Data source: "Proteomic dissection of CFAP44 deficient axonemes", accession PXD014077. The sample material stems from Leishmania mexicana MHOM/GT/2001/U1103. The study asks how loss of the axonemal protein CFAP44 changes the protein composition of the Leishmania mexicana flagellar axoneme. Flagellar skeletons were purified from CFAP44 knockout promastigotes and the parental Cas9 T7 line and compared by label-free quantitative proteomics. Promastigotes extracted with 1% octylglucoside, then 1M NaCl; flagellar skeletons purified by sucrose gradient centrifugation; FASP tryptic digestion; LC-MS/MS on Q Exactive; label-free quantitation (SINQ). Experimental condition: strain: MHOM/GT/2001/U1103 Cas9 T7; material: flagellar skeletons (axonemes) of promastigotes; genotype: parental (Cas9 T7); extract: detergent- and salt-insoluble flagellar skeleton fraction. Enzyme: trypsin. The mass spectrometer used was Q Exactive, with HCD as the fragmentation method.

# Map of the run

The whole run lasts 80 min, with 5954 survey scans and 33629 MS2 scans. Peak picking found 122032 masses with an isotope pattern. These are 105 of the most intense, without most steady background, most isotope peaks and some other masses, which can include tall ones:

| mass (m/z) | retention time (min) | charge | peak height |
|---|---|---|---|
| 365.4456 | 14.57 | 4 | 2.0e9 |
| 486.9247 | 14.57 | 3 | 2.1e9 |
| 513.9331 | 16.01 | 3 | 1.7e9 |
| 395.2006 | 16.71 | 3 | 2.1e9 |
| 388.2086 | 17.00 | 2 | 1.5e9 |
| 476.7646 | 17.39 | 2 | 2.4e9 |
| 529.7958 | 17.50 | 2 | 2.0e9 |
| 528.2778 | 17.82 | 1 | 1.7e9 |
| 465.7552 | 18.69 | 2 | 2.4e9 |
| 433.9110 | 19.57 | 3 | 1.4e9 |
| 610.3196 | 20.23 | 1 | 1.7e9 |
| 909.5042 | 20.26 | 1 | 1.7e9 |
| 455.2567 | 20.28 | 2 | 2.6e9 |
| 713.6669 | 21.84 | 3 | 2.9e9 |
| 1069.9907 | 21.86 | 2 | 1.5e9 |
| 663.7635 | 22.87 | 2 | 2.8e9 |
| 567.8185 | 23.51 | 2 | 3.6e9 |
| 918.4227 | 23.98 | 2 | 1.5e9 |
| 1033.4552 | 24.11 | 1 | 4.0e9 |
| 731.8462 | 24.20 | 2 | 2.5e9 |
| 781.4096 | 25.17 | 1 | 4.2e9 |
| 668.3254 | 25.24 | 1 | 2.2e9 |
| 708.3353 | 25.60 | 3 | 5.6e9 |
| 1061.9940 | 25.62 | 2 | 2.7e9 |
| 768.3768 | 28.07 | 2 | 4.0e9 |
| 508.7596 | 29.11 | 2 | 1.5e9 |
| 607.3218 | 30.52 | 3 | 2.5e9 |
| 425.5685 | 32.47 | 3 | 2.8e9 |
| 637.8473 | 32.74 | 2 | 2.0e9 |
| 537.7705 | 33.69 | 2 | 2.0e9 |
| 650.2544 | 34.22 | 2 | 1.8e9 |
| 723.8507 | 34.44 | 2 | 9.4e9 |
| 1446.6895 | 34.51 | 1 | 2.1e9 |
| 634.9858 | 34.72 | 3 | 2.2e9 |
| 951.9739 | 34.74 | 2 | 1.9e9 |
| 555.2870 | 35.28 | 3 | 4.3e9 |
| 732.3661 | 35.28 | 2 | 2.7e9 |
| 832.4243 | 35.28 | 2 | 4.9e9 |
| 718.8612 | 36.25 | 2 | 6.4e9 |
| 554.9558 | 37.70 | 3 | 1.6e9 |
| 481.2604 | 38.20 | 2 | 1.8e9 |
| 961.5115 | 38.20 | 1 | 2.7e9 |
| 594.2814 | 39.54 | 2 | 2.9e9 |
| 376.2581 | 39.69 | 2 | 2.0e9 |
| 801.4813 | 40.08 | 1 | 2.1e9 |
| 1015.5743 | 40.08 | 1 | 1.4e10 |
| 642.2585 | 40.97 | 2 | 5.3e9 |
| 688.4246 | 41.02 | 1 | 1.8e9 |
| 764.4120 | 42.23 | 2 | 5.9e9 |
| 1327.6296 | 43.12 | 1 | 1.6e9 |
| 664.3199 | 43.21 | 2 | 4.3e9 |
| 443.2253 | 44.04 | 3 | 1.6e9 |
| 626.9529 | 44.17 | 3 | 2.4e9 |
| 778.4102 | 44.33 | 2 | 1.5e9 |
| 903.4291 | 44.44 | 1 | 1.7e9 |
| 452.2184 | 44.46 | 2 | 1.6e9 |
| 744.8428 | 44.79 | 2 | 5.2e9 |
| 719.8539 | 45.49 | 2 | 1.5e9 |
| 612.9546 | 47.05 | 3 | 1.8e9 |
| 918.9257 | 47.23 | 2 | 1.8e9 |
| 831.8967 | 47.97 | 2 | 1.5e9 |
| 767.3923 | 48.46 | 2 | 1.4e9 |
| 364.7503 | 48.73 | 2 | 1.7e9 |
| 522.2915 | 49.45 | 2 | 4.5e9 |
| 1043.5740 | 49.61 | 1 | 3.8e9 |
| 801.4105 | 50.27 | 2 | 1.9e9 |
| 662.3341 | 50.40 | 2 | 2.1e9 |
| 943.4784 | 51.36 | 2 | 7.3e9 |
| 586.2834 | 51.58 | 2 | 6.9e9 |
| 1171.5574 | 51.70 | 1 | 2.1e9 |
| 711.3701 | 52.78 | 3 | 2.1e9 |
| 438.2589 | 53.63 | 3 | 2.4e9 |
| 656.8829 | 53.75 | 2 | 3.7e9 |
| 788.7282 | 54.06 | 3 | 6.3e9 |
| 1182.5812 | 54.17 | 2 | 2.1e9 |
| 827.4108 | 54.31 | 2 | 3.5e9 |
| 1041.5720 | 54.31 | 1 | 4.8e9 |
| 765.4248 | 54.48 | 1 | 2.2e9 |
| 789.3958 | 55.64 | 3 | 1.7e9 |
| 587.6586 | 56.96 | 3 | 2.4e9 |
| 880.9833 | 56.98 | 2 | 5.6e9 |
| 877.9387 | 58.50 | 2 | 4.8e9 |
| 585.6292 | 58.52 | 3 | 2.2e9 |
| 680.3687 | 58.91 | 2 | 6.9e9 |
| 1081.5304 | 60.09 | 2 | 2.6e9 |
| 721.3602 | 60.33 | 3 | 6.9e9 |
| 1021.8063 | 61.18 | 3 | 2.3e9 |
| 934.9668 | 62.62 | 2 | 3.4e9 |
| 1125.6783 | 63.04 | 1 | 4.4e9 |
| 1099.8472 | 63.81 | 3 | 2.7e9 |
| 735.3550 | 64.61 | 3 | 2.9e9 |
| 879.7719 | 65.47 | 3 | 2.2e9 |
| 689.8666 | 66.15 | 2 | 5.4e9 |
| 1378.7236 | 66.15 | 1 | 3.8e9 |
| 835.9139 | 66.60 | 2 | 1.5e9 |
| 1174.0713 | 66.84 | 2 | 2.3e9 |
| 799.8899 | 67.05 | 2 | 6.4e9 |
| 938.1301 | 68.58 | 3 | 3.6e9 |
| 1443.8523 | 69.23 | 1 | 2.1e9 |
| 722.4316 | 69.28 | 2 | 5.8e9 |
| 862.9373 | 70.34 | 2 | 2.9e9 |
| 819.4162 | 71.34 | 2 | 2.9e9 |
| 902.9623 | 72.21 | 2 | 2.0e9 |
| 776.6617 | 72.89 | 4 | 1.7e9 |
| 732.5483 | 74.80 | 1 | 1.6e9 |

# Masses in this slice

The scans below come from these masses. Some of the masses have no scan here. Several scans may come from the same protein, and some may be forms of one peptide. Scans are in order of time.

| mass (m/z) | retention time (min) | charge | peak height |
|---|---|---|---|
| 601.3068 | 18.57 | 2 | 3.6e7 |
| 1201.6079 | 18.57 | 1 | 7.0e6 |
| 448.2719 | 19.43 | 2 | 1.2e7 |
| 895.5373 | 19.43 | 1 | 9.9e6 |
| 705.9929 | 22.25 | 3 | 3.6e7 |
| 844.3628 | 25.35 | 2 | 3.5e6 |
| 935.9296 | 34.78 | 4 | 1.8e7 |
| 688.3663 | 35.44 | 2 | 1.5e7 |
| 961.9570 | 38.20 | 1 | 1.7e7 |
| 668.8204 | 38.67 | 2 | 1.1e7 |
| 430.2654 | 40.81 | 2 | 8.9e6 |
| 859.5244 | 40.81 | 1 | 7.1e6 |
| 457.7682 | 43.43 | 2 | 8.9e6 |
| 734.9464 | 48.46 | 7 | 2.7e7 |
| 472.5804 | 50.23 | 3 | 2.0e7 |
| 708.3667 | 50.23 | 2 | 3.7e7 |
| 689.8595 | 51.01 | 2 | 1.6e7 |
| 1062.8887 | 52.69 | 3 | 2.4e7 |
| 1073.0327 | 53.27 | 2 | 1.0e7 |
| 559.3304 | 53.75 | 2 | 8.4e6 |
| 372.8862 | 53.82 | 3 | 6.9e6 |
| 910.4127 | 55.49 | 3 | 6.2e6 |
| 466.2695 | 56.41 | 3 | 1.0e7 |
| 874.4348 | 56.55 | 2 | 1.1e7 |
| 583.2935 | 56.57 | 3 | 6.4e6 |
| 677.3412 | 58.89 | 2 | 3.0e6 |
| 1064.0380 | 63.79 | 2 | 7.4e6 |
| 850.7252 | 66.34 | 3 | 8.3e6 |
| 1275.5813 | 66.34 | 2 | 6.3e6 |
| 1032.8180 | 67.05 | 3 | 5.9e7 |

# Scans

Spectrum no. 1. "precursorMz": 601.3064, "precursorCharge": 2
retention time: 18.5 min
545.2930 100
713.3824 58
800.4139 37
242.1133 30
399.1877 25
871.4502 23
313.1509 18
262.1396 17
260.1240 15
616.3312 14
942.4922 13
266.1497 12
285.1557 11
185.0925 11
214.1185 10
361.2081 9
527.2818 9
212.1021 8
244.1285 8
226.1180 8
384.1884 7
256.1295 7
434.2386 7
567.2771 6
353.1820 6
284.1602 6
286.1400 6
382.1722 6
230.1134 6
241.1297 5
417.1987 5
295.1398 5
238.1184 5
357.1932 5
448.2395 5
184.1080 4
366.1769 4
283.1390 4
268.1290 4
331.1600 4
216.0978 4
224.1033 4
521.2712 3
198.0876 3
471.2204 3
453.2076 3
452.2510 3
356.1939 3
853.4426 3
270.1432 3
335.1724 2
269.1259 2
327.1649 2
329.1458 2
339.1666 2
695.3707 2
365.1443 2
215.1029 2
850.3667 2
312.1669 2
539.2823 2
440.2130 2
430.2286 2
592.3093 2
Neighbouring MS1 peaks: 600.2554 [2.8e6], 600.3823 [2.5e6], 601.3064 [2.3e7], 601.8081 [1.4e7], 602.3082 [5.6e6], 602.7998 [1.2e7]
Peptide matches: {"TGTAASPAPSVDK": "99%"}
Source protein: MIF4G domain-containing protein (LMXM_16_1600, E9AQX3)
Fragment matches:
* 545.29 = y5+
* 713.38 = y7+
* 800.41 = y8+
* 242.11 = b3-H2O+
* 399.19 = internal PSVD
* 871.45 = y9+
* 313.15 = b4-H2O+
* 262.14 = y2+
* 260.12 = b3+
* 616.33 = y6+
* 942.49 = y10+
* 266.15 = internal PAP
* 185.09 = internal SP
* 361.21 = y3+
* 527.28 = y5-H2O+
* 212.10 = internal GTA-H2O
* 244.13 = y2-H2O+
* 384.19 = b5-H2O+
* 256.13 = internal ASP
* 567.28 = internal PAPSVD
* 353.18 = internal SPAP
* 284.16 = internal PSV
* 230.11 = internal GTA
* 238.12 = internal ASP-H2O
* 357.19 = y7++
* 448.24 = y4+
* 331.16 = b4+
* 471.22 = b6-H2O+
* 452.25 = internal PAPSV
* 853.44 = y9-H2O+
* 327.16 = internal AASP
* 695.37 = y7-H2O+
* 215.10 = internal VD
* 430.23 = y4-H2O+

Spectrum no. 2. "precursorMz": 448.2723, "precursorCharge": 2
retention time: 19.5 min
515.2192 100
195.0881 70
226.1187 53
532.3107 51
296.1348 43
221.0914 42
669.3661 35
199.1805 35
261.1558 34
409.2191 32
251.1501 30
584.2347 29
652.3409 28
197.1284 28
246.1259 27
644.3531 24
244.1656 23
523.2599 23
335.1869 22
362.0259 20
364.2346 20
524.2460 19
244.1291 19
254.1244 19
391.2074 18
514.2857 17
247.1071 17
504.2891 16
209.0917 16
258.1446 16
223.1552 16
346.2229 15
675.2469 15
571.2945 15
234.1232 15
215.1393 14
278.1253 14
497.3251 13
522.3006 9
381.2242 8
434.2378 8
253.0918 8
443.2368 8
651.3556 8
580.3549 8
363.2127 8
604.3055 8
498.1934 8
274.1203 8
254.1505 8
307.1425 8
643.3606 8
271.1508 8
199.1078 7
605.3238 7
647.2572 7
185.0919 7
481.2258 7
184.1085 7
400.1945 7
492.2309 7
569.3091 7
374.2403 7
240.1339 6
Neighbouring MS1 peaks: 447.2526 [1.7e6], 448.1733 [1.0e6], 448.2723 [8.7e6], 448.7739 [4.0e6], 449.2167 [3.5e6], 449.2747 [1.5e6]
Peptide matches: {"LLHGTLNK": "98%"}
Source protein: MIF4G domain-containing protein (LMXM_16_1600, E9AQX3)
Fragment matches:
* 532.31 = y5+
* 296.13 = internal HGT
* 669.37 = y6+
* 199.18 = a2+
* 261.16 = y2+
* 409.22 = internal LHGT
* 652.34 = y6-NH3+
* 335.19 = y6++
* 364.23 = b3+
* 244.13 = y2-NH3+
* 504.29 = b5-H2O+
* 258.14 = y5-NH3++
* 346.22 = b3-H2O+
* 278.13 = internal HGT-H2O
* 522.30 = b5+
* 651.36 = y6-H2O+
* 374.24 = y3+

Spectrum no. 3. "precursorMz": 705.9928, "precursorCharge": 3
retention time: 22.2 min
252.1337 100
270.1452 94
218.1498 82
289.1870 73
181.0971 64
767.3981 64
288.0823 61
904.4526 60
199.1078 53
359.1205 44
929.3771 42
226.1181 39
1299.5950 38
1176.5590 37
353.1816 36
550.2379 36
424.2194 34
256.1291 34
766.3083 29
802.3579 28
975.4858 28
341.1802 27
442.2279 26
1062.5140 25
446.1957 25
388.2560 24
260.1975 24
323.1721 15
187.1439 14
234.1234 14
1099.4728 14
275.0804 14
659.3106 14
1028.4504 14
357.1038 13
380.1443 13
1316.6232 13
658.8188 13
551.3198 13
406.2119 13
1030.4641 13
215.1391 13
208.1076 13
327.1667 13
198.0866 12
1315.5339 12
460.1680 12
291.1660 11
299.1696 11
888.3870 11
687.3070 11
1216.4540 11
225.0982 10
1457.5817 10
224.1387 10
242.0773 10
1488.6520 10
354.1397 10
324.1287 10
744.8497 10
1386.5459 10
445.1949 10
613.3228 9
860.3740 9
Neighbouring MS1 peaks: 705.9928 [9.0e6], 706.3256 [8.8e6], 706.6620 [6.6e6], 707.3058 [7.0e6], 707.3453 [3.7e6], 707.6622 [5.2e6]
Peptide matches: unknown

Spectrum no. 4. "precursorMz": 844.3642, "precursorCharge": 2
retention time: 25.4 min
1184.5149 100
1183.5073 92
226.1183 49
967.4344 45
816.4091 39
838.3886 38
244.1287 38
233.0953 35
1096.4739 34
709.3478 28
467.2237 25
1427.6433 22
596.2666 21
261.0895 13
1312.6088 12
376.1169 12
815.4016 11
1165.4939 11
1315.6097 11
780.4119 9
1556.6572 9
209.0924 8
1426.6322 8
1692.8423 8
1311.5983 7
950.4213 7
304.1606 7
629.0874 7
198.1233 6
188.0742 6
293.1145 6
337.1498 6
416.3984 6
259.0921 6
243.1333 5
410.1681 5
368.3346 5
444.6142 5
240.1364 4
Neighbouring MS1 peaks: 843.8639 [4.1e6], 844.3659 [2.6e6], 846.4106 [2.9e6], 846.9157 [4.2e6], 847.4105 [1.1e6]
Peptide matches: {"MEDKSEEELEYER with an M+1 precursor": "99%"}
Source protein: MIF4G domain-containing protein (LMXM_16_1600, E9AQX3)
Fragment matches:
* 1184.51 = y9+ M+1
* 1183.51 = y9+
* 967.43 = y7+
* 838.39 = y6+
* 244.13 = internal DK
* 233.10 = a2+
* 1096.47 = y8+
* 709.35 = y5+
* 467.22 = y3+
* 1427.64 = y11+ M+1
* 596.27 = y4+
* 261.09 = b2+
* 1312.61 = y10+ M+1
* 376.12 = b3+
* 1165.49 = y9-H2O+
* 1426.63 = y11+
* 1311.60 = y10+
* 304.16 = y2+
* 293.11 = internal EY
* 259.09 = internal EE
* 243.13 = internal EL

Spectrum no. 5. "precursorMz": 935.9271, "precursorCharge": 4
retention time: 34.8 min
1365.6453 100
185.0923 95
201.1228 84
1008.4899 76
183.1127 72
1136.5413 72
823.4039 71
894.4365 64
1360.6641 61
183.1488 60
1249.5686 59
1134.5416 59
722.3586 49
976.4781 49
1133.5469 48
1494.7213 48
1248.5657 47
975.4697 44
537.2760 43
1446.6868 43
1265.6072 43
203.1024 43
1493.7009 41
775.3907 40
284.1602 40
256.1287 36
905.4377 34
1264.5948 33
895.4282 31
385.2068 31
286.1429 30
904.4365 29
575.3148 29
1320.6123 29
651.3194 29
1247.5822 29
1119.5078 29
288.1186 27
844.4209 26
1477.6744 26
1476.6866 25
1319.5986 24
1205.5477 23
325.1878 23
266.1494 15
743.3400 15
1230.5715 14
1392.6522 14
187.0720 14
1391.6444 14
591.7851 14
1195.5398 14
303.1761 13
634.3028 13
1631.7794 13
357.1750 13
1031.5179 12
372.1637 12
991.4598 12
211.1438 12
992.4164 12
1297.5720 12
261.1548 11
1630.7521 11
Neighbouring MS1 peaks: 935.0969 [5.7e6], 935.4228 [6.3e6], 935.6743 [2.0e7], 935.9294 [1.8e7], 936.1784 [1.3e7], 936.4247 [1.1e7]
Peptide matches: no peptide assigned

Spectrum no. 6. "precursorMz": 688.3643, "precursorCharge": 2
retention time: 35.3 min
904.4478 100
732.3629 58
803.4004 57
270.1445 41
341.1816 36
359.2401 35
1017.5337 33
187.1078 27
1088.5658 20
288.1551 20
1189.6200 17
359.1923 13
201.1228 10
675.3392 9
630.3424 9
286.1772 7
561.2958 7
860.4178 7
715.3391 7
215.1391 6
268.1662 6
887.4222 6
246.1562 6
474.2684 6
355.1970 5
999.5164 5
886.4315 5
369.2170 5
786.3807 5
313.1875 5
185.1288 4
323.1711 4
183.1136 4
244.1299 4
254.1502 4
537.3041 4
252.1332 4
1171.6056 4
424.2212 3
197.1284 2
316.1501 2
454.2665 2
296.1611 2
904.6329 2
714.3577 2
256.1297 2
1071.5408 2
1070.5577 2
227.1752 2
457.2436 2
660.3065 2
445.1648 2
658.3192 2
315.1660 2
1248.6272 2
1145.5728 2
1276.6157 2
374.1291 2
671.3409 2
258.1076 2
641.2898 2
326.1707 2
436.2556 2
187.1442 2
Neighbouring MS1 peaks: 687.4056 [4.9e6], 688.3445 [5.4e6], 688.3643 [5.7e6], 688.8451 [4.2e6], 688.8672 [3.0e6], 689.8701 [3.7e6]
Peptide matches: {"SVTALTAGNSDLAR": "99%"}
Source protein: Uncharacterized protein (LMXM_17_0010, E9ARC2)
Fragment matches:
* 904.45 = y9+
* 732.36 = y7+
* 803.40 = y8+
* 270.14 = b3-H2O+
* 341.18 = b4-H2O+
* 359.24 = y3+
* 1017.53 = y10+
* 187.11 = b2+
* 1088.57 = y11+
* 288.16 = b3+
* 1189.62 = y12+
* 359.19 = b4+
* 201.12 = internal VT
* 675.34 = y6+
* 286.18 = internal TAL
* 561.30 = y5+
* 715.34 = y7-NH3+
* 215.14 = internal LT
* 268.17 = internal TAL-H2O
* 887.42 = y9-NH3+
* 246.16 = y2+
* 474.27 = y4+
* 999.52 = y10-H2O+
* 886.43 = y9-H2O+
* 786.38 = y8-NH3+
* 185.13 = internal AL
* 183.11 = internal VT-H2O
* 1171.61 = y12-H2O+
* 197.13 = internal LT-H2O
* 316.15 = internal SDL
* 454.27 = b5-H2O+
* 714.36 = y7-H2O+
* 1071.54 = y11-NH3+
* 1070.56 = y11-H2O+
* 457.24 = y4-NH3+
* 658.32 = y6-NH3+
* 374.13 = internal GNSD
* 187.14 = internal LT-CO

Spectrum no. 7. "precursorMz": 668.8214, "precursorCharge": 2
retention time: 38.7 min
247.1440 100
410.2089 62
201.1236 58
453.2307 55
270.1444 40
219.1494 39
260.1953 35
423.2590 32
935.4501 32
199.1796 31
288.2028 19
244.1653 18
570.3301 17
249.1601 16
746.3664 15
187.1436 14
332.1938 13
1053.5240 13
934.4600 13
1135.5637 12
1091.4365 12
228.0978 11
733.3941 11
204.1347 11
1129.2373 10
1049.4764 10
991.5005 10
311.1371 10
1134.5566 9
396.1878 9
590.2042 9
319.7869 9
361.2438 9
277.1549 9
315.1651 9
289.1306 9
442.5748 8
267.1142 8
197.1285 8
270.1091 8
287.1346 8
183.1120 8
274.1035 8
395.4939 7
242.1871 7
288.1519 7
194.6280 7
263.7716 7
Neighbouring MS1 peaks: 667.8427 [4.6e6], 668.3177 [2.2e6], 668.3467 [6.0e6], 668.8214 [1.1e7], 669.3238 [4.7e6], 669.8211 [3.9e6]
Peptide matches: no reliable match

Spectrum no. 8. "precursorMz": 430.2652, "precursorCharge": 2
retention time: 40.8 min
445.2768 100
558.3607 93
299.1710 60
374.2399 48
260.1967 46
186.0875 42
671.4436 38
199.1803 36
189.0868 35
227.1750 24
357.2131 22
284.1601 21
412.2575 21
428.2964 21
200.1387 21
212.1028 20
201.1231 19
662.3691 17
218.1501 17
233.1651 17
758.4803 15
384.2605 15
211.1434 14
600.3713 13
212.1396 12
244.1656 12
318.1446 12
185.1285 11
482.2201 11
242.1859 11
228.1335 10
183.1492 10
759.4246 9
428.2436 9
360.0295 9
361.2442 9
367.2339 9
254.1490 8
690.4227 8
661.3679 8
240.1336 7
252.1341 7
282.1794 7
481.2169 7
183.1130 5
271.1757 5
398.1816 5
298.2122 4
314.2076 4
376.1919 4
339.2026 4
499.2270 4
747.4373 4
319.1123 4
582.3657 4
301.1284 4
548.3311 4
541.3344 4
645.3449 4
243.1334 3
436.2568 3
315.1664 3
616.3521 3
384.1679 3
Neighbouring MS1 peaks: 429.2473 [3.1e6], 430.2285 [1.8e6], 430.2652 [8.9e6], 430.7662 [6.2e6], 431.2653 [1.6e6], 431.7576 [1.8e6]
Peptide matches: {"TSLIANLK": "99%"}
Source protein: Uncharacterized protein (LMXM_17_0010, E9ARC2)
Fragment matches:
* 445.28 = y4+
* 558.36 = y5+
* 299.17 = internal IAN
* 374.24 = y3+
* 260.20 = y2+
* 186.09 = internal AN
* 671.44 = y6+
* 199.18 = internal LI-CO
* 189.09 = b2+
* 227.18 = internal LI
* 357.21 = y3-NH3+
* 284.16 = b3-H2O+
* 412.26 = internal LIAN
* 200.14 = internal NL-CO
* 201.12 = internal SL
* 758.48 = y7+
* 185.13 = internal IA
* 242.19 = y2-H2O+
* 228.13 = internal NL
* 183.11 = internal SL-H2O
* 298.21 = internal LIA
* 314.21 = internal SLI
* 541.33 = y5-NH3+

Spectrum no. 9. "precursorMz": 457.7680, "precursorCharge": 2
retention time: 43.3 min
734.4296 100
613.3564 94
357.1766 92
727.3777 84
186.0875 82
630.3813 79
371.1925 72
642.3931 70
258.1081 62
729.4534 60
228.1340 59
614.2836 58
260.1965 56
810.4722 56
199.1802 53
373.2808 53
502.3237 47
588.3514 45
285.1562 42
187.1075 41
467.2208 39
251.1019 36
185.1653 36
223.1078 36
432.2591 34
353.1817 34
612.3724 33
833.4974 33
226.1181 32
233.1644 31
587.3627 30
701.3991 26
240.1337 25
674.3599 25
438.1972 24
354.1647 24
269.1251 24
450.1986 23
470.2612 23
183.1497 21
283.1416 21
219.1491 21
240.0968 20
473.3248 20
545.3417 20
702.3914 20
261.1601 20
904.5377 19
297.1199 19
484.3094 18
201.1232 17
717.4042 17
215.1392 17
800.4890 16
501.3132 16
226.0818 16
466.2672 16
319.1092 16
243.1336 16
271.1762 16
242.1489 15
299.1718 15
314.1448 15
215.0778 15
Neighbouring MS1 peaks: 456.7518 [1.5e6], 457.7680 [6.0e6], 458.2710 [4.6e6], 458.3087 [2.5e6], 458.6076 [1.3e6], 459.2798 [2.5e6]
Peptide matches: {"NAVQELLK": "99%"}
Source protein: Uncharacterized protein (LMXM_17_0010, E9ARC2)
Fragment matches:
* 613.36 = y5-NH3+
* 357.18 = internal VQE
* 186.09 = b2+
* 630.38 = y5+
* 371.19 = internal QEL
* 729.45 = y6+
* 260.20 = y2+
* 373.28 = y3+
* 502.32 = y4+
* 285.16 = b3+
* 353.18 = internal QEL-H2O
* 612.37 = y5-H2O+
* 470.26 = internal VQEL
* 484.31 = y4-H2O+
* 800.49 = y7+
* 299.17 = internal AVQ

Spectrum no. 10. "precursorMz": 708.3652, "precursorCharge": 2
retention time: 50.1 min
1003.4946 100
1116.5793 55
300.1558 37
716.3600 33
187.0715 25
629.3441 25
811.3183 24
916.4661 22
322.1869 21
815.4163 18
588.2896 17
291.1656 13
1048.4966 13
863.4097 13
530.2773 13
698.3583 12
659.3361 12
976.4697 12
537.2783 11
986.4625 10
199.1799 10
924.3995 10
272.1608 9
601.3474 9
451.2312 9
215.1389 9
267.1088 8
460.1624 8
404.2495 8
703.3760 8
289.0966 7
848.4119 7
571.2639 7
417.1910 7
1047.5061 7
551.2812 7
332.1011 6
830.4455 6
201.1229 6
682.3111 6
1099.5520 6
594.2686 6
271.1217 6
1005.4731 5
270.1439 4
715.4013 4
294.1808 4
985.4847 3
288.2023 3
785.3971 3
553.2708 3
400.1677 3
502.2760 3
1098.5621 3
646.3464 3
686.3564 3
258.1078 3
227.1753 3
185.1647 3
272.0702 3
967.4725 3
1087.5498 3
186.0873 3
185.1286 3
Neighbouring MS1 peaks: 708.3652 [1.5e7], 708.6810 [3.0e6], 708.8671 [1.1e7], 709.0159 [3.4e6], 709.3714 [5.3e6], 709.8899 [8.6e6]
Peptide matches: {"DAIISTVQHEFR": "99%"}
Source protein: MIF4G domain-containing protein (LMXM_16_1600, E9AQX3)
Fragment matches:
* 1003.49 = y8+
* 1116.58 = y9+
* 300.16 = b3+
* 187.07 = b2+
* 916.47 = y7+
* 322.19 = y2+
* 815.42 = y6+
* 588.29 = y4+
* 986.46 = y8-NH3+
* 199.18 = internal II-CO
* 272.16 = a3+
* 451.23 = y3+
* 267.11 = internal HE
* 571.26 = y4-NH3+
* 201.12 = internal IS
* 1099.55 = y9-NH3+
* 985.48 = y8-H2O+
* 1098.56 = y9-H2O+
* 227.18 = internal II
* 185.13 = internal AI
Probably co-isolated: MREIVSC(+57.02)QAGQC(+57.02)GNQIGSK (3+, m/z 708.33): y3+ 291.17, y4+ 404.25, b3+ 417.19, b4+ 530.28, b5+ 629.34, y7+ 703.38, y8+ 863.41

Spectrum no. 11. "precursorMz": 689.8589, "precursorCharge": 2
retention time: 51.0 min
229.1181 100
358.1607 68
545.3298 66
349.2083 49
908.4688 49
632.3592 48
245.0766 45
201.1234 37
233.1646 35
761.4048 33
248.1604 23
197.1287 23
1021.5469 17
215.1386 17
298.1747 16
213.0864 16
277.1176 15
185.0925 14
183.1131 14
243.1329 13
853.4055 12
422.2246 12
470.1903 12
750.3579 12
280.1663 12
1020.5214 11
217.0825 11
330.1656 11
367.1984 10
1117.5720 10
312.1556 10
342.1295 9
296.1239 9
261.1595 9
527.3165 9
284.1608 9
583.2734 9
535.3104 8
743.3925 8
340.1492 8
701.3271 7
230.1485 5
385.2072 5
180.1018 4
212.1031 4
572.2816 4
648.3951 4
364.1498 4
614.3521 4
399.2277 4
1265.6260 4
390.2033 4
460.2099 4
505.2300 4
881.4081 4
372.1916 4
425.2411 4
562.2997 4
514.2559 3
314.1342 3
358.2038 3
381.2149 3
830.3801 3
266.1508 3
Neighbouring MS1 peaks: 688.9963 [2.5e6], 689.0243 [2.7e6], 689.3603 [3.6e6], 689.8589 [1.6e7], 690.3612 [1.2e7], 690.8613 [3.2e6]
Peptide matches: {"IDELFESPVTTK": "99%"}
Source protein: Uncharacterized protein (LMXM_17_0010, E9ARC2)
Fragment matches:
* 229.12 = b2+
* 358.16 = b3+
* 545.33 = y5+
* 349.21 = y3+
* 908.47 = y8+
* 632.36 = y6+
* 245.08 = internal DE
* 201.12 = a2+
* 761.40 = y7+
* 248.16 = y2+
* 197.13 = internal PV
* 1021.55 = y9+
* 215.14 = internal EL-CO
* 298.17 = internal PVT
* 277.12 = internal FE
* 185.09 = internal SP
* 243.13 = internal EL
* 280.17 = internal PVT-H2O
* 217.08 = internal ES
* 330.17 = a3+
* 296.12 = internal ESP-H2O
* 527.32 = y5-H2O+
* 284.16 = internal SPV
* 743.39 = y7-H2O+
* 340.15 = b3-H2O+
* 230.15 = y2-H2O+
* 385.21 = internal SPVT
* 364.15 = internal FES
* 614.35 = y6-H2O+
* 1265.63 = y11+
* 390.20 = internal ELF
* 505.23 = internal DELF
* 372.19 = internal ELF-H2O
* 314.13 = internal ESP
* 266.15 = internal SPV-H2O
Probably co-isolated: FIPDEQLLSSTK (2+, m/z 689.37): b2+ 261.16, y4+ 422.22, y5+ 535.31, y6+ 648.40, y9+ 1020.52, y10+ 1117.57

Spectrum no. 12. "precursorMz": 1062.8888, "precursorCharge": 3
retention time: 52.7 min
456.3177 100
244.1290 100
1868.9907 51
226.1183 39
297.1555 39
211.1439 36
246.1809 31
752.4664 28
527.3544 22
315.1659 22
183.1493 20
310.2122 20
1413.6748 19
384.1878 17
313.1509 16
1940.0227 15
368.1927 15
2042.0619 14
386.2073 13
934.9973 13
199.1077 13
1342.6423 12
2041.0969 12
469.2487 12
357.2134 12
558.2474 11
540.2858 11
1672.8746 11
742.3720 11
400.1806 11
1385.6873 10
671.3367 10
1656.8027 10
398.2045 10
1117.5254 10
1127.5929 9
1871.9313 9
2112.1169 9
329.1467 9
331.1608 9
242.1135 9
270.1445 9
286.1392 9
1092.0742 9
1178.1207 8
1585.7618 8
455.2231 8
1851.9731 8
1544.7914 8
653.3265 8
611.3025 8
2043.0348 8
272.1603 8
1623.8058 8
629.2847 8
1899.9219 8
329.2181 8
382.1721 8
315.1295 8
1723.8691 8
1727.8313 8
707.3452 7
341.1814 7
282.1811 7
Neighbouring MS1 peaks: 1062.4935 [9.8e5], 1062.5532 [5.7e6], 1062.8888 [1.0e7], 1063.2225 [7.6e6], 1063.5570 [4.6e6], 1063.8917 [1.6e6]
Peptide matches: {"TAALSSSAAATAAATAPVGASFRDEASPQAPLVK with an M+1 precursor": "90%"}
Source protein: MIF4G domain-containing protein (LMXM_16_1600, E9AQX3)
Fragment matches:
* 456.32 = y4+
* 244.13 = b3+
* 1868.99 = y18+
* 226.12 = b3-H2O+
* 297.16 = internal PQA
* 211.14 = internal PL
* 246.18 = y2+
* 752.47 = y7+
* 527.35 = y5+
* 315.17 = internal AAAT
* 183.15 = internal PL-CO
* 310.21 = internal PLV
* 384.19 = internal ASPQ
* 313.15 = internal SPQ
* 1940.02 = y19+
* 935.00 = y18++
* 357.21 = b4+
* 1672.87 = y16+
* 742.37 = b9-H2O+
* 671.34 = b8-H2O+
* 1127.59 = y23++
* 2112.12 = y21+
* 270.14 = internal TAP
* 1092.07 = y22++
* 1178.12 = y24++
* 1851.97 = y18-NH3+
* 272.16 = internal ALS
* 329.22 = a4+
* 341.18 = internal ATAP
* 282.18 = internal APL

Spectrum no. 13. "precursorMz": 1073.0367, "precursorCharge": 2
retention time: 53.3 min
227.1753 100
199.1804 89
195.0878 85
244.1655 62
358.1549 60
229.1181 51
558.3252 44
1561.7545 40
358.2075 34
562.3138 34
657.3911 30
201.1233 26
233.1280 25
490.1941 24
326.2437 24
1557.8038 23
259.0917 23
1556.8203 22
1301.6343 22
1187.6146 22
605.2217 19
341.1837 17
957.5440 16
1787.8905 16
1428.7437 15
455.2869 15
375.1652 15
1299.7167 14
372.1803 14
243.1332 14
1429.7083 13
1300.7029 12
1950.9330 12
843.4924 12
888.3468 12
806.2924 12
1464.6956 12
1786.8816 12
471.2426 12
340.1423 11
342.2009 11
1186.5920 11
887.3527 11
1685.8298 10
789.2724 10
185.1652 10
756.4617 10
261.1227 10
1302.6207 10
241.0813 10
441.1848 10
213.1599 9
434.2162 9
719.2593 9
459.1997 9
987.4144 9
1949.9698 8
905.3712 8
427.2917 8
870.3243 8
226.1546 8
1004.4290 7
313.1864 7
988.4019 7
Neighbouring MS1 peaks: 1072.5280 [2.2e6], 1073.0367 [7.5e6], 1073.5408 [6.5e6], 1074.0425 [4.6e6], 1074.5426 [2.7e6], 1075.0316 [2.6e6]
Peptide matches: {"LIVEEPYNDDNSVVSLNPK": "99%"}
Source protein: Transitional endoplasmic reticulum ATPase,putative (LMXM_36_1370, E9ASQ6)
Fragment matches:
* 227.18 = b2+
* 199.18 = a2+
* 244.17 = y2+
* 229.12 = internal VE
* 558.33 = y5+
* 1561.75 = y14+
* 358.21 = y3+
* 657.39 = y6+
* 201.12 = internal SL
* 233.13 = internal PY-CO
* 490.19 = internal PYND
* 326.24 = b3+
* 259.09 = internal EE
* 1301.63 = y12+
* 605.22 = internal PYNDD
* 341.18 = y3-NH3+
* 957.54 = y9+
* 455.29 = b4+
* 375.17 = internal PYN
* 843.49 = y8+
* 1464.70 = y13+
* 471.24 = internal IVEE
* 342.20 = internal IVE
* 185.17 = internal IV-CO
* 756.46 = y7+
* 261.12 = internal PY
* 241.08 = internal EE-H2O
* 213.16 = internal IV
* 719.26 = internal PYNDDN
* 427.29 = a4+
* 226.15 = y2-H2O+

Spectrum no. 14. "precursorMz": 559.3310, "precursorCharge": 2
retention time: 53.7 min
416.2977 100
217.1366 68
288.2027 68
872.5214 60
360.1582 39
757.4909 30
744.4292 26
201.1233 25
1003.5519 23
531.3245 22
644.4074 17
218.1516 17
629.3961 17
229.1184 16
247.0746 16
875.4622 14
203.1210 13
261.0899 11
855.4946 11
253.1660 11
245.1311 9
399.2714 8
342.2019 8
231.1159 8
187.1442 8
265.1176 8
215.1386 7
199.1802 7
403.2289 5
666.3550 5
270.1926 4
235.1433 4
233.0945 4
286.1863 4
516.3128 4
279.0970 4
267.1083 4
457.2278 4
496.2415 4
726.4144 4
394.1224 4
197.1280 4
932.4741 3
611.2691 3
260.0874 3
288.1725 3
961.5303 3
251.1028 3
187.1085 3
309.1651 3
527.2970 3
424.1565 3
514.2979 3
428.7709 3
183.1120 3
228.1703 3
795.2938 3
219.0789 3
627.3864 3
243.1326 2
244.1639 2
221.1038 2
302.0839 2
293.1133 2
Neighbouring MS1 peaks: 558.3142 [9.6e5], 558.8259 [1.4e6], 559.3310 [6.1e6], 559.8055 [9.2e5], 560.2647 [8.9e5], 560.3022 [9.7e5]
Peptide matches: {"IMDLLDLRK with an M+1 precursor": "99%"}
Source protein: MIF4G domain-containing protein (LMXM_16_1600, E9AQX3)
Fragment matches:
* 416.30 = y3+
* 217.14 = a2+
* 872.52 = y7+
* 360.16 = b3+
* 757.49 = y6+
* 201.12 = internal DL-CO
* 1003.55 = y8+
* 531.32 = y4+
* 644.41 = y5+
* 229.12 = internal DL
* 247.07 = internal MD
* 855.49 = y7-NH3+
* 245.13 = b2+
* 399.27 = y3-NH3+
* 342.20 = internal DLL
* 270.19 = internal LR
* 286.19 = y2-NH3+
* 457.23 = internal DLLD
* 514.30 = y4-NH3+
* 219.08 = internal MD-CO
* 627.39 = y5-NH3+

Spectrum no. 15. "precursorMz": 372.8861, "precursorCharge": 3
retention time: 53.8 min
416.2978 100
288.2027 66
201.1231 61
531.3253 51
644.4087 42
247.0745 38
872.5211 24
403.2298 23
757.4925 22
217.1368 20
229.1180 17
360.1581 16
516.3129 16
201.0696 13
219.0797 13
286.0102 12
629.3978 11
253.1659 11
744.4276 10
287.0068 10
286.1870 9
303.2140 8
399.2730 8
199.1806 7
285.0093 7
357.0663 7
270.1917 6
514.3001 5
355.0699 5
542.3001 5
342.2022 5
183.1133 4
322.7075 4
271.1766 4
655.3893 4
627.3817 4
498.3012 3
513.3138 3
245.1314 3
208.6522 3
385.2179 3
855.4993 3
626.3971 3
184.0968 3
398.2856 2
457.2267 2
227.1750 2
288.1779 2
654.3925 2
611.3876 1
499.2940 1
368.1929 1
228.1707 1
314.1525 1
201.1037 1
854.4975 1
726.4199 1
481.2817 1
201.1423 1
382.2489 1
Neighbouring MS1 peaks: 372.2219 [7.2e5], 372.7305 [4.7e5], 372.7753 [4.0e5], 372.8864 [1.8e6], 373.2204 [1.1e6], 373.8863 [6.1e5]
Peptide matches: {"IMDLLDLRK": "99%"}
Source protein: MIF4G domain-containing protein (LMXM_16_1600, E9AQX3)
Fragment matches:
* 416.30 = y3+
* 201.12 = internal DL-CO
* 531.33 = y4+
* 644.41 = y5+
* 247.07 = internal MD
* 872.52 = y7+
* 757.49 = y6+
* 217.14 = a2+
* 229.12 = internal DL
* 360.16 = b3+
* 219.08 = internal MD-CO
* 286.19 = y2-NH3+
* 303.21 = y2+
* 399.27 = y3-NH3+
* 199.18 = internal LL-CO
* 270.19 = internal LR
* 514.30 = y4-NH3+
* 342.20 = internal DLL
* 322.71 = y5++
* 627.38 = y5-NH3+
* 498.30 = internal LDLR
* 513.31 = y4-H2O+
* 245.13 = b2+
* 208.65 = y3++
* 385.22 = internal DLR
* 855.50 = y7-NH3+
* 626.40 = y5-H2O+
* 398.29 = y3-H2O+
* 457.23 = internal DLLD
* 227.18 = internal LL

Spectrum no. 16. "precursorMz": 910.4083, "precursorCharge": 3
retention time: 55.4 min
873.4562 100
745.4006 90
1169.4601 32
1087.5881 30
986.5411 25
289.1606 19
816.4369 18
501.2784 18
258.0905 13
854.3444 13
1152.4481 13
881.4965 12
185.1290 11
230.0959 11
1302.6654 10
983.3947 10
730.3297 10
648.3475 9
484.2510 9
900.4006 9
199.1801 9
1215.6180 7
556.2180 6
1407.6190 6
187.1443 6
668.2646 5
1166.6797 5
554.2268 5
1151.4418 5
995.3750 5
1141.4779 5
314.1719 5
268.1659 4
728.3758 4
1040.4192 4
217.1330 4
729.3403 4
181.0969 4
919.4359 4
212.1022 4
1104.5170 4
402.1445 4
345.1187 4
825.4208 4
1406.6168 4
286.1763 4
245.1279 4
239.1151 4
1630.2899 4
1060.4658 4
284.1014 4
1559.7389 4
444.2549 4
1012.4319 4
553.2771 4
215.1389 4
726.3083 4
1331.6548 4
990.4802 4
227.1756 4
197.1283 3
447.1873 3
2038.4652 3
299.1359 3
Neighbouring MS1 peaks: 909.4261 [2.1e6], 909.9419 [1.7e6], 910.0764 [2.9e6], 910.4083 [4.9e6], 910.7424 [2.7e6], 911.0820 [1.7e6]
Peptide matches: {"WNGETHEWEPC(+57.02)SGATLGAPFGPTAR with an M+1 precursor": "99%"}
Source protein: IC97/Casc1 N-terminal domain-containing protein (LMXM_33_4070, E9B5K2)
Fragment matches:
* 873.46 = y9+
* 745.40 = y7+
* 1169.46 = b9+
* 1087.59 = y11+
* 986.54 = y10+
* 816.44 = y8+
* 501.28 = y5+
* 258.09 = internal PC(+57.02)
* 854.34 = b7+
* 1152.45 = b9-NH3+
* 230.10 = internal PC(+57.02)-CO
* 1302.67 = y14+
* 648.35 = y6+
* 484.25 = y5-NH3+
* 187.14 = internal TL-CO
* 1151.44 = b9-H2O+
* 268.17 = internal ATL-H2O
* 728.38 = y7-NH3+
* 1040.42 = b8+
* 217.13 = internal PF-CO
* 402.14 = internal PC(+57.02)SG
* 286.18 = internal ATL
* 245.13 = internal PF
* 239.12 = internal TH
* 284.10 = b2-NH3+
* 1559.74 = y16+
* 444.25 = y4+
* 1012.43 = a8+
* 215.14 = internal TL
* 197.13 = internal TL-H2O

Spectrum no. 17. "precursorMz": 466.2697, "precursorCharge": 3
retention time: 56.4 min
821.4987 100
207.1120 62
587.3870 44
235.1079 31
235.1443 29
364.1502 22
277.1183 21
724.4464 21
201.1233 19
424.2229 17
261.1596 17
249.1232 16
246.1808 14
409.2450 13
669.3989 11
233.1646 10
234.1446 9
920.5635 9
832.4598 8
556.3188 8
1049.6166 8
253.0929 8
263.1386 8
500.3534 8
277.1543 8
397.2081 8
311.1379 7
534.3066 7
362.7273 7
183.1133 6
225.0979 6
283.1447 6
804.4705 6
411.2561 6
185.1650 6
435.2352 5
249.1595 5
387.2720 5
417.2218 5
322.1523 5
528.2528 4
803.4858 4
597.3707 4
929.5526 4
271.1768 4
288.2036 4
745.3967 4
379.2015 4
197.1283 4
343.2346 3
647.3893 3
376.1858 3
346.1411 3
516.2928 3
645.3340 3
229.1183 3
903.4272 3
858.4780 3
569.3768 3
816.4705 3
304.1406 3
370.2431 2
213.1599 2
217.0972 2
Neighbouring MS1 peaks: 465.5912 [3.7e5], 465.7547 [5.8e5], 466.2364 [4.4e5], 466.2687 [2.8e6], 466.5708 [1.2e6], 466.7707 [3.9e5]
Peptide matches: {"ISFEVPHSIVIR": "99%"}
Source protein: IC97/Casc1 N-terminal domain-containing protein (LMXM_33_4070, E9B5K2)
Fragment matches:
* 821.50 = y7+
* 587.39 = y5+
* 364.15 = internal SFE
* 724.45 = y6+
* 201.12 = b2+
* 920.56 = y8+
* 1049.62 = y9+
* 500.35 = y4+
* 534.31 = internal PHSIV
* 362.73 = y6++
* 183.11 = b2-H2O+
* 804.47 = y7-NH3+
* 411.26 = y7++
* 435.24 = internal PHSI
* 387.27 = y3+
* 322.15 = internal PHS
* 803.49 = y7-H2O+
* 271.18 = y2-NH3+
* 288.20 = y2+
* 647.39 = internal PHSIVI
* 376.19 = internal FEV
* 346.14 = internal SFE-H2O
* 569.38 = y5-H2O+
* 304.14 = internal PHS-H2O
* 370.24 = y3-NH3+

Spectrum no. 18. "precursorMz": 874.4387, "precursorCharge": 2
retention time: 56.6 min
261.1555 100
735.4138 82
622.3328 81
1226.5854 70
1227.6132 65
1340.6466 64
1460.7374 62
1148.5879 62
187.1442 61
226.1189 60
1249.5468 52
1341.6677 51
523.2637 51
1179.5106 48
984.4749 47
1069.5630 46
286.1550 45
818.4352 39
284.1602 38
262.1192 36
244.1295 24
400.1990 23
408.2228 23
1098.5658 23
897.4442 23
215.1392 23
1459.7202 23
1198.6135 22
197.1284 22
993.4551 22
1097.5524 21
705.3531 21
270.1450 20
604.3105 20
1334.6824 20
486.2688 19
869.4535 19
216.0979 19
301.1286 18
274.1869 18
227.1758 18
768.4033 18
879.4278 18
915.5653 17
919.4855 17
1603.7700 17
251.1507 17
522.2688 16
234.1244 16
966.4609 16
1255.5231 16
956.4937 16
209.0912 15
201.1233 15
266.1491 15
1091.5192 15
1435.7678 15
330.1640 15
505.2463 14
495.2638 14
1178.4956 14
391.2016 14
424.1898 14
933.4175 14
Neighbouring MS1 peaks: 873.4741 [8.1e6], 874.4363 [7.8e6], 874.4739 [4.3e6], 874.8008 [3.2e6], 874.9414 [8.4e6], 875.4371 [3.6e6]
Peptide matches: {"TLDRYFTSLENFNK": "99%"}
Source protein: MIF4G domain-containing protein (LMXM_16_1600, E9AQX3)
Fragment matches:
* 261.16 = y2+
* 1226.59 = b10+
* 1340.65 = b11+
* 187.14 = a2+
* 984.47 = b8+
* 1069.56 = a9+
* 244.13 = y2-NH3+
* 408.22 = y3+
* 897.44 = b7+
* 215.14 = b2+
* 1198.61 = a10+
* 197.13 = b2-H2O+
* 1097.55 = b9+
* 486.27 = b4+
* 869.45 = a7+
* 879.43 = b7-H2O+
* 522.27 = y4+
* 966.46 = b8-H2O+
* 330.16 = b3+
* 505.25 = y4-NH3+
* 391.20 = y3-NH3+

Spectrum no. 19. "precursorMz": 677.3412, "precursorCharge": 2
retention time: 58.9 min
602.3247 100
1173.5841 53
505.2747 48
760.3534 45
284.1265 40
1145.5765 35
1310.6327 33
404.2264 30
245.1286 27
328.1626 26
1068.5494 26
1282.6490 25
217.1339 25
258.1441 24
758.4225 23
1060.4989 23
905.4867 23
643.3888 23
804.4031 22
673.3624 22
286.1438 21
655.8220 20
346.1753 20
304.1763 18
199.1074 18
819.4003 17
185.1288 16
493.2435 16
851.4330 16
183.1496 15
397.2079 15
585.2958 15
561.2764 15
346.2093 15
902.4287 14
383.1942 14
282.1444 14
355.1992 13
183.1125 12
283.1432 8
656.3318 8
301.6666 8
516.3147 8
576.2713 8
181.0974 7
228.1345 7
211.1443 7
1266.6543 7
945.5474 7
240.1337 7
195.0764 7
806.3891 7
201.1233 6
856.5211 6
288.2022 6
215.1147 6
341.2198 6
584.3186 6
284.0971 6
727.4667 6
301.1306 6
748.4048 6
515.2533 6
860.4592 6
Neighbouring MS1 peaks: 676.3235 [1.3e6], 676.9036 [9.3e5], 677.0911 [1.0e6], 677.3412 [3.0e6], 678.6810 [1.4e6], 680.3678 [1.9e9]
Peptide matches: {"ADVYFDAANVLR": "99%"}
Source protein: MIF4G domain-containing protein (LMXM_16_1600, E9AQX3)
Fragment matches:
* 1068.55 = y9+
* 1282.65 = y11+
* 258.14 = a3+
* 758.42 = y7+
* 905.49 = y8+
* 643.39 = y6+
* 286.14 = b3+
* 288.20 = y2+
* 584.32 = y10++

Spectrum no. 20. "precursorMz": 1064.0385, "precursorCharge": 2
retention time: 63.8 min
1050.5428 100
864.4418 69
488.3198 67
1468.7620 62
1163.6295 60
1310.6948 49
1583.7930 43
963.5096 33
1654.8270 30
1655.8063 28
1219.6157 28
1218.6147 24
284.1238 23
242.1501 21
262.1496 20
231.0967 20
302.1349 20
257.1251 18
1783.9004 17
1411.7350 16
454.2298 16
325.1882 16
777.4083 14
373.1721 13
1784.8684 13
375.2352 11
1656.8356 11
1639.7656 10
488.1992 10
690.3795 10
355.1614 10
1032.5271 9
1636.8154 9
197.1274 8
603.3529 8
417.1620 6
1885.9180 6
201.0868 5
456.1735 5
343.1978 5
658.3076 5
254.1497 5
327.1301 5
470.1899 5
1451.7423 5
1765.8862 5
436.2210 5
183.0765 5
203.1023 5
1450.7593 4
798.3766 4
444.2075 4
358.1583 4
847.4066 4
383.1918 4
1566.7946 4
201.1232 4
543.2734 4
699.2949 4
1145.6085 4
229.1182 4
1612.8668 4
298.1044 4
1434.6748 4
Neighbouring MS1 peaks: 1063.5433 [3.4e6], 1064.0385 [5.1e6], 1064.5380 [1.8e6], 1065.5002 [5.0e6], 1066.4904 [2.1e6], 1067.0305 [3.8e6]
Peptide matches: {"AVATEADGTFLSVSSSDLLSR with an M+1 precursor": "99%"}
Source protein: MIT domain-containing protein 1 (LMXM_08_29_2500, E9ALH4)
Fragment matches:
* 1050.54 = y10+
* 864.44 = y8+
* 488.32 = y4+
* 1468.76 = y14+
* 1163.63 = y11+
* 1310.69 = y12+
* 1583.79 = y15+
* 963.51 = y9+
* 1654.83 = y16+
* 284.12 = internal ATE-H2O
* 242.15 = b3+
* 262.15 = y2+
* 231.10 = internal TE
* 302.13 = internal ATE
* 1411.74 = y13+
* 454.23 = b5-H2O+
* 325.19 = b4-H2O+
* 777.41 = y7+
* 373.17 = internal ATEA
* 375.24 = y3+
* 690.38 = y6+
* 1032.53 = y10-H2O+
* 1636.82 = y16-H2O+
* 603.35 = y5+
* 417.16 = internal TEAD
* 201.09 = internal EA
* 343.20 = b4+
* 658.31 = b7+
* 1451.74 = y14-NH3+
* 183.08 = internal EA-H2O
* 203.10 = internal TE-CO
* 1450.76 = y14-H2O+
* 201.12 = internal LS
* 543.27 = b6+
* 1145.61 = y11-H2O+
* 229.12 = internal DL

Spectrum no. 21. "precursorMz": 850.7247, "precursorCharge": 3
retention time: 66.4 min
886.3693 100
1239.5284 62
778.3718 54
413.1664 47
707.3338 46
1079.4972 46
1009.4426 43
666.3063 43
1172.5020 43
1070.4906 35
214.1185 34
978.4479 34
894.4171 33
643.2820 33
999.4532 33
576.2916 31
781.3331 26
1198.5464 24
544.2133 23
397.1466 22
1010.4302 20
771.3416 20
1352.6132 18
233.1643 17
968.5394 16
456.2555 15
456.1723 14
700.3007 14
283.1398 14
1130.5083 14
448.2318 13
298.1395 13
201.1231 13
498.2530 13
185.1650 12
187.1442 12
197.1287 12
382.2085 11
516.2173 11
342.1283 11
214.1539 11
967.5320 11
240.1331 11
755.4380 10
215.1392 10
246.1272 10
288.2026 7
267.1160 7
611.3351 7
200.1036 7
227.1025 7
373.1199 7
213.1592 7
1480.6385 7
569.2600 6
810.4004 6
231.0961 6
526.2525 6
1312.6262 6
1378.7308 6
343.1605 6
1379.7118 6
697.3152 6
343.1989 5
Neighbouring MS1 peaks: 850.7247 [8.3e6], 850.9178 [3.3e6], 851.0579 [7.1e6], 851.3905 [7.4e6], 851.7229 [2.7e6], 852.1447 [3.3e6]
Peptide matches: {"DSHGFVGADLAQLC(+57.02)TEAAMQC(+57.02)IR": "99%"}
Source protein: Transitional endoplasmic reticulum ATPase,putative (LMXM_36_1370, E9ASQ6)
Fragment matches:
* 886.37 = b9+
* 1239.53 = y10+
* 778.37 = y6+
* 707.33 = y5+
* 1079.50 = y9+
* 1070.49 = b11+
* 978.45 = y8+
* 643.28 = b6+
* 999.45 = b10+
* 576.29 = y4+
* 1198.55 = b12+
* 544.21 = b5+
* 397.15 = b4+
* 771.34 = b8+
* 1352.61 = y11+
* 700.30 = b7+
* 448.23 = y3+
* 516.22 = a5+
* 288.20 = y2+
* 200.10 = internal AQ
* 231.10 = internal TE
* 343.16 = internal VGAD

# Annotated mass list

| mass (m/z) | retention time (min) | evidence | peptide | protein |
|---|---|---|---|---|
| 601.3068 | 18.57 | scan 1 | TGTAASPAPSVDK | MIF4G domain-containing protein (E9AQX3) |
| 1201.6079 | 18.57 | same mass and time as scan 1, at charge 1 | TGTAASPAPSVDK | MIF4G domain-containing protein (E9AQX3) |
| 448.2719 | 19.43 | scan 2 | LLHGTLNK | MIF4G domain-containing protein (E9AQX3) |
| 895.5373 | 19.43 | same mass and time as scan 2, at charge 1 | LLHGTLNK | MIF4G domain-containing protein (E9AQX3) |
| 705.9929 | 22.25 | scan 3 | unassigned | - |
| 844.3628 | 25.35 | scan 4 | MEDKSEEELEYER with an M+1 precursor | MIF4G domain-containing protein (E9AQX3) |
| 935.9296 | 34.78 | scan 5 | unassigned | - |
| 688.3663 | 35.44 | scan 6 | SVTALTAGNSDLAR | Uncharacterized protein (E9ARC2) |
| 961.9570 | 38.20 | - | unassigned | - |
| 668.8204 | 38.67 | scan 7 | unassigned | - |
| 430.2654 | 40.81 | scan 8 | TSLIANLK | Uncharacterized protein (E9ARC2) |
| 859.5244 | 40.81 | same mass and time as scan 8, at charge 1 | TSLIANLK | Uncharacterized protein (E9ARC2) |
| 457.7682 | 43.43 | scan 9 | NAVQELLK | Uncharacterized protein (E9ARC2) |
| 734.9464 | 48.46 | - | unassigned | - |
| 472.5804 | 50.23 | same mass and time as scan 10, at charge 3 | DAIISTVQHEFR | MIF4G domain-containing protein (E9AQX3) |
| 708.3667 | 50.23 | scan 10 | DAIISTVQHEFR | MIF4G domain-containing protein (E9AQX3) |
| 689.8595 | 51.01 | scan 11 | IDELFESPVTTK | Uncharacterized protein (E9ARC2) |
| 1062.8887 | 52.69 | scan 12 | TAALSSSAAATAAATAPVGASFRDEASPQAPLVK with an M+1 precursor | MIF4G domain-containing protein (E9AQX3) |
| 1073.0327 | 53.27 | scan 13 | LIVEEPYNDDNSVVSLNPK | Transitional endoplasmic reticulum ATPase,putative (E9ASQ6) |
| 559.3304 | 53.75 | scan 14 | IMDLLDLRK with an M+1 precursor | MIF4G domain-containing protein (E9AQX3) |
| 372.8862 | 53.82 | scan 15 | IMDLLDLRK | MIF4G domain-containing protein (E9AQX3) |
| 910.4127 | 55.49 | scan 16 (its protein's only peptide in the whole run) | WNGETHEWEPC(+57.02)SGATLGAPFGPTAR with an M+1 precursor | IC97/Casc1 N-terminal domain-containing protein (E9B5K2) (rests on one peptide) |
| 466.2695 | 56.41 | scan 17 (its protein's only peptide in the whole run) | ISFEVPHSIVIR | IC97/Casc1 N-terminal domain-containing protein (E9B5K2) (rests on one peptide) |
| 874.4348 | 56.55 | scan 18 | TLDRYFTSLENFNK | MIF4G domain-containing protein (E9AQX3) |
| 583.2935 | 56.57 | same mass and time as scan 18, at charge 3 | TLDRYFTSLENFNK | MIF4G domain-containing protein (E9AQX3) |
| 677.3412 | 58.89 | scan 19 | ADVYFDAANVLR | MIF4G domain-containing protein (E9AQX3) |
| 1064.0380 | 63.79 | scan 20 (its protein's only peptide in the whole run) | AVATEADGTFLSVSSSDLLSR with an M+1 precursor | MIT domain-containing protein 1 (E9ALH4) (rests on one peptide) |
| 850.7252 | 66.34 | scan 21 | DSHGFVGADLAQLC(+57.02)TEAAMQC(+57.02)IR | Transitional endoplasmic reticulum ATPase,putative (E9ASQ6) |
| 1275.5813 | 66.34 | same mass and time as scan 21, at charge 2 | DSHGFVGADLAQLC(+57.02)TEAAMQC(+57.02)IR | Transitional endoplasmic reticulum ATPase,putative (E9ASQ6) |
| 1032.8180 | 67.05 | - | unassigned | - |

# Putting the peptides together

- Scans 1, 2, 4, 10, 12, 14, 15, 18 and 19: 8 peptides of MIF4G domain-containing protein (LMXM_16_1600, E9AQX3). These scans cover residues 62-69, 145-156, 165-177, 248-261, 275-283, 338-350, 366-399 and 521-532 of its 635 residues.
- Scans 6, 8, 9 and 11: 4 peptides of Uncharacterized protein (LMXM_17_0010, E9ARC2). These scans cover residues 222-229, 358-377 and 410-423 of its 774 residues.
- Scans 13 and 21: 2 peptides of Transitional endoplasmic reticulum ATPase,putative (LMXM_36_1370, E9ASQ6). These scans cover residues 17-35 and 392-414 of its 785 residues.
- Scans 16 and 17: 2 peptides of IC97/Casc1 N-terminal domain-containing protein (LMXM_33_4070, E9B5K2). These scans cover residues 386-397 and 406-430 of its 689 residues.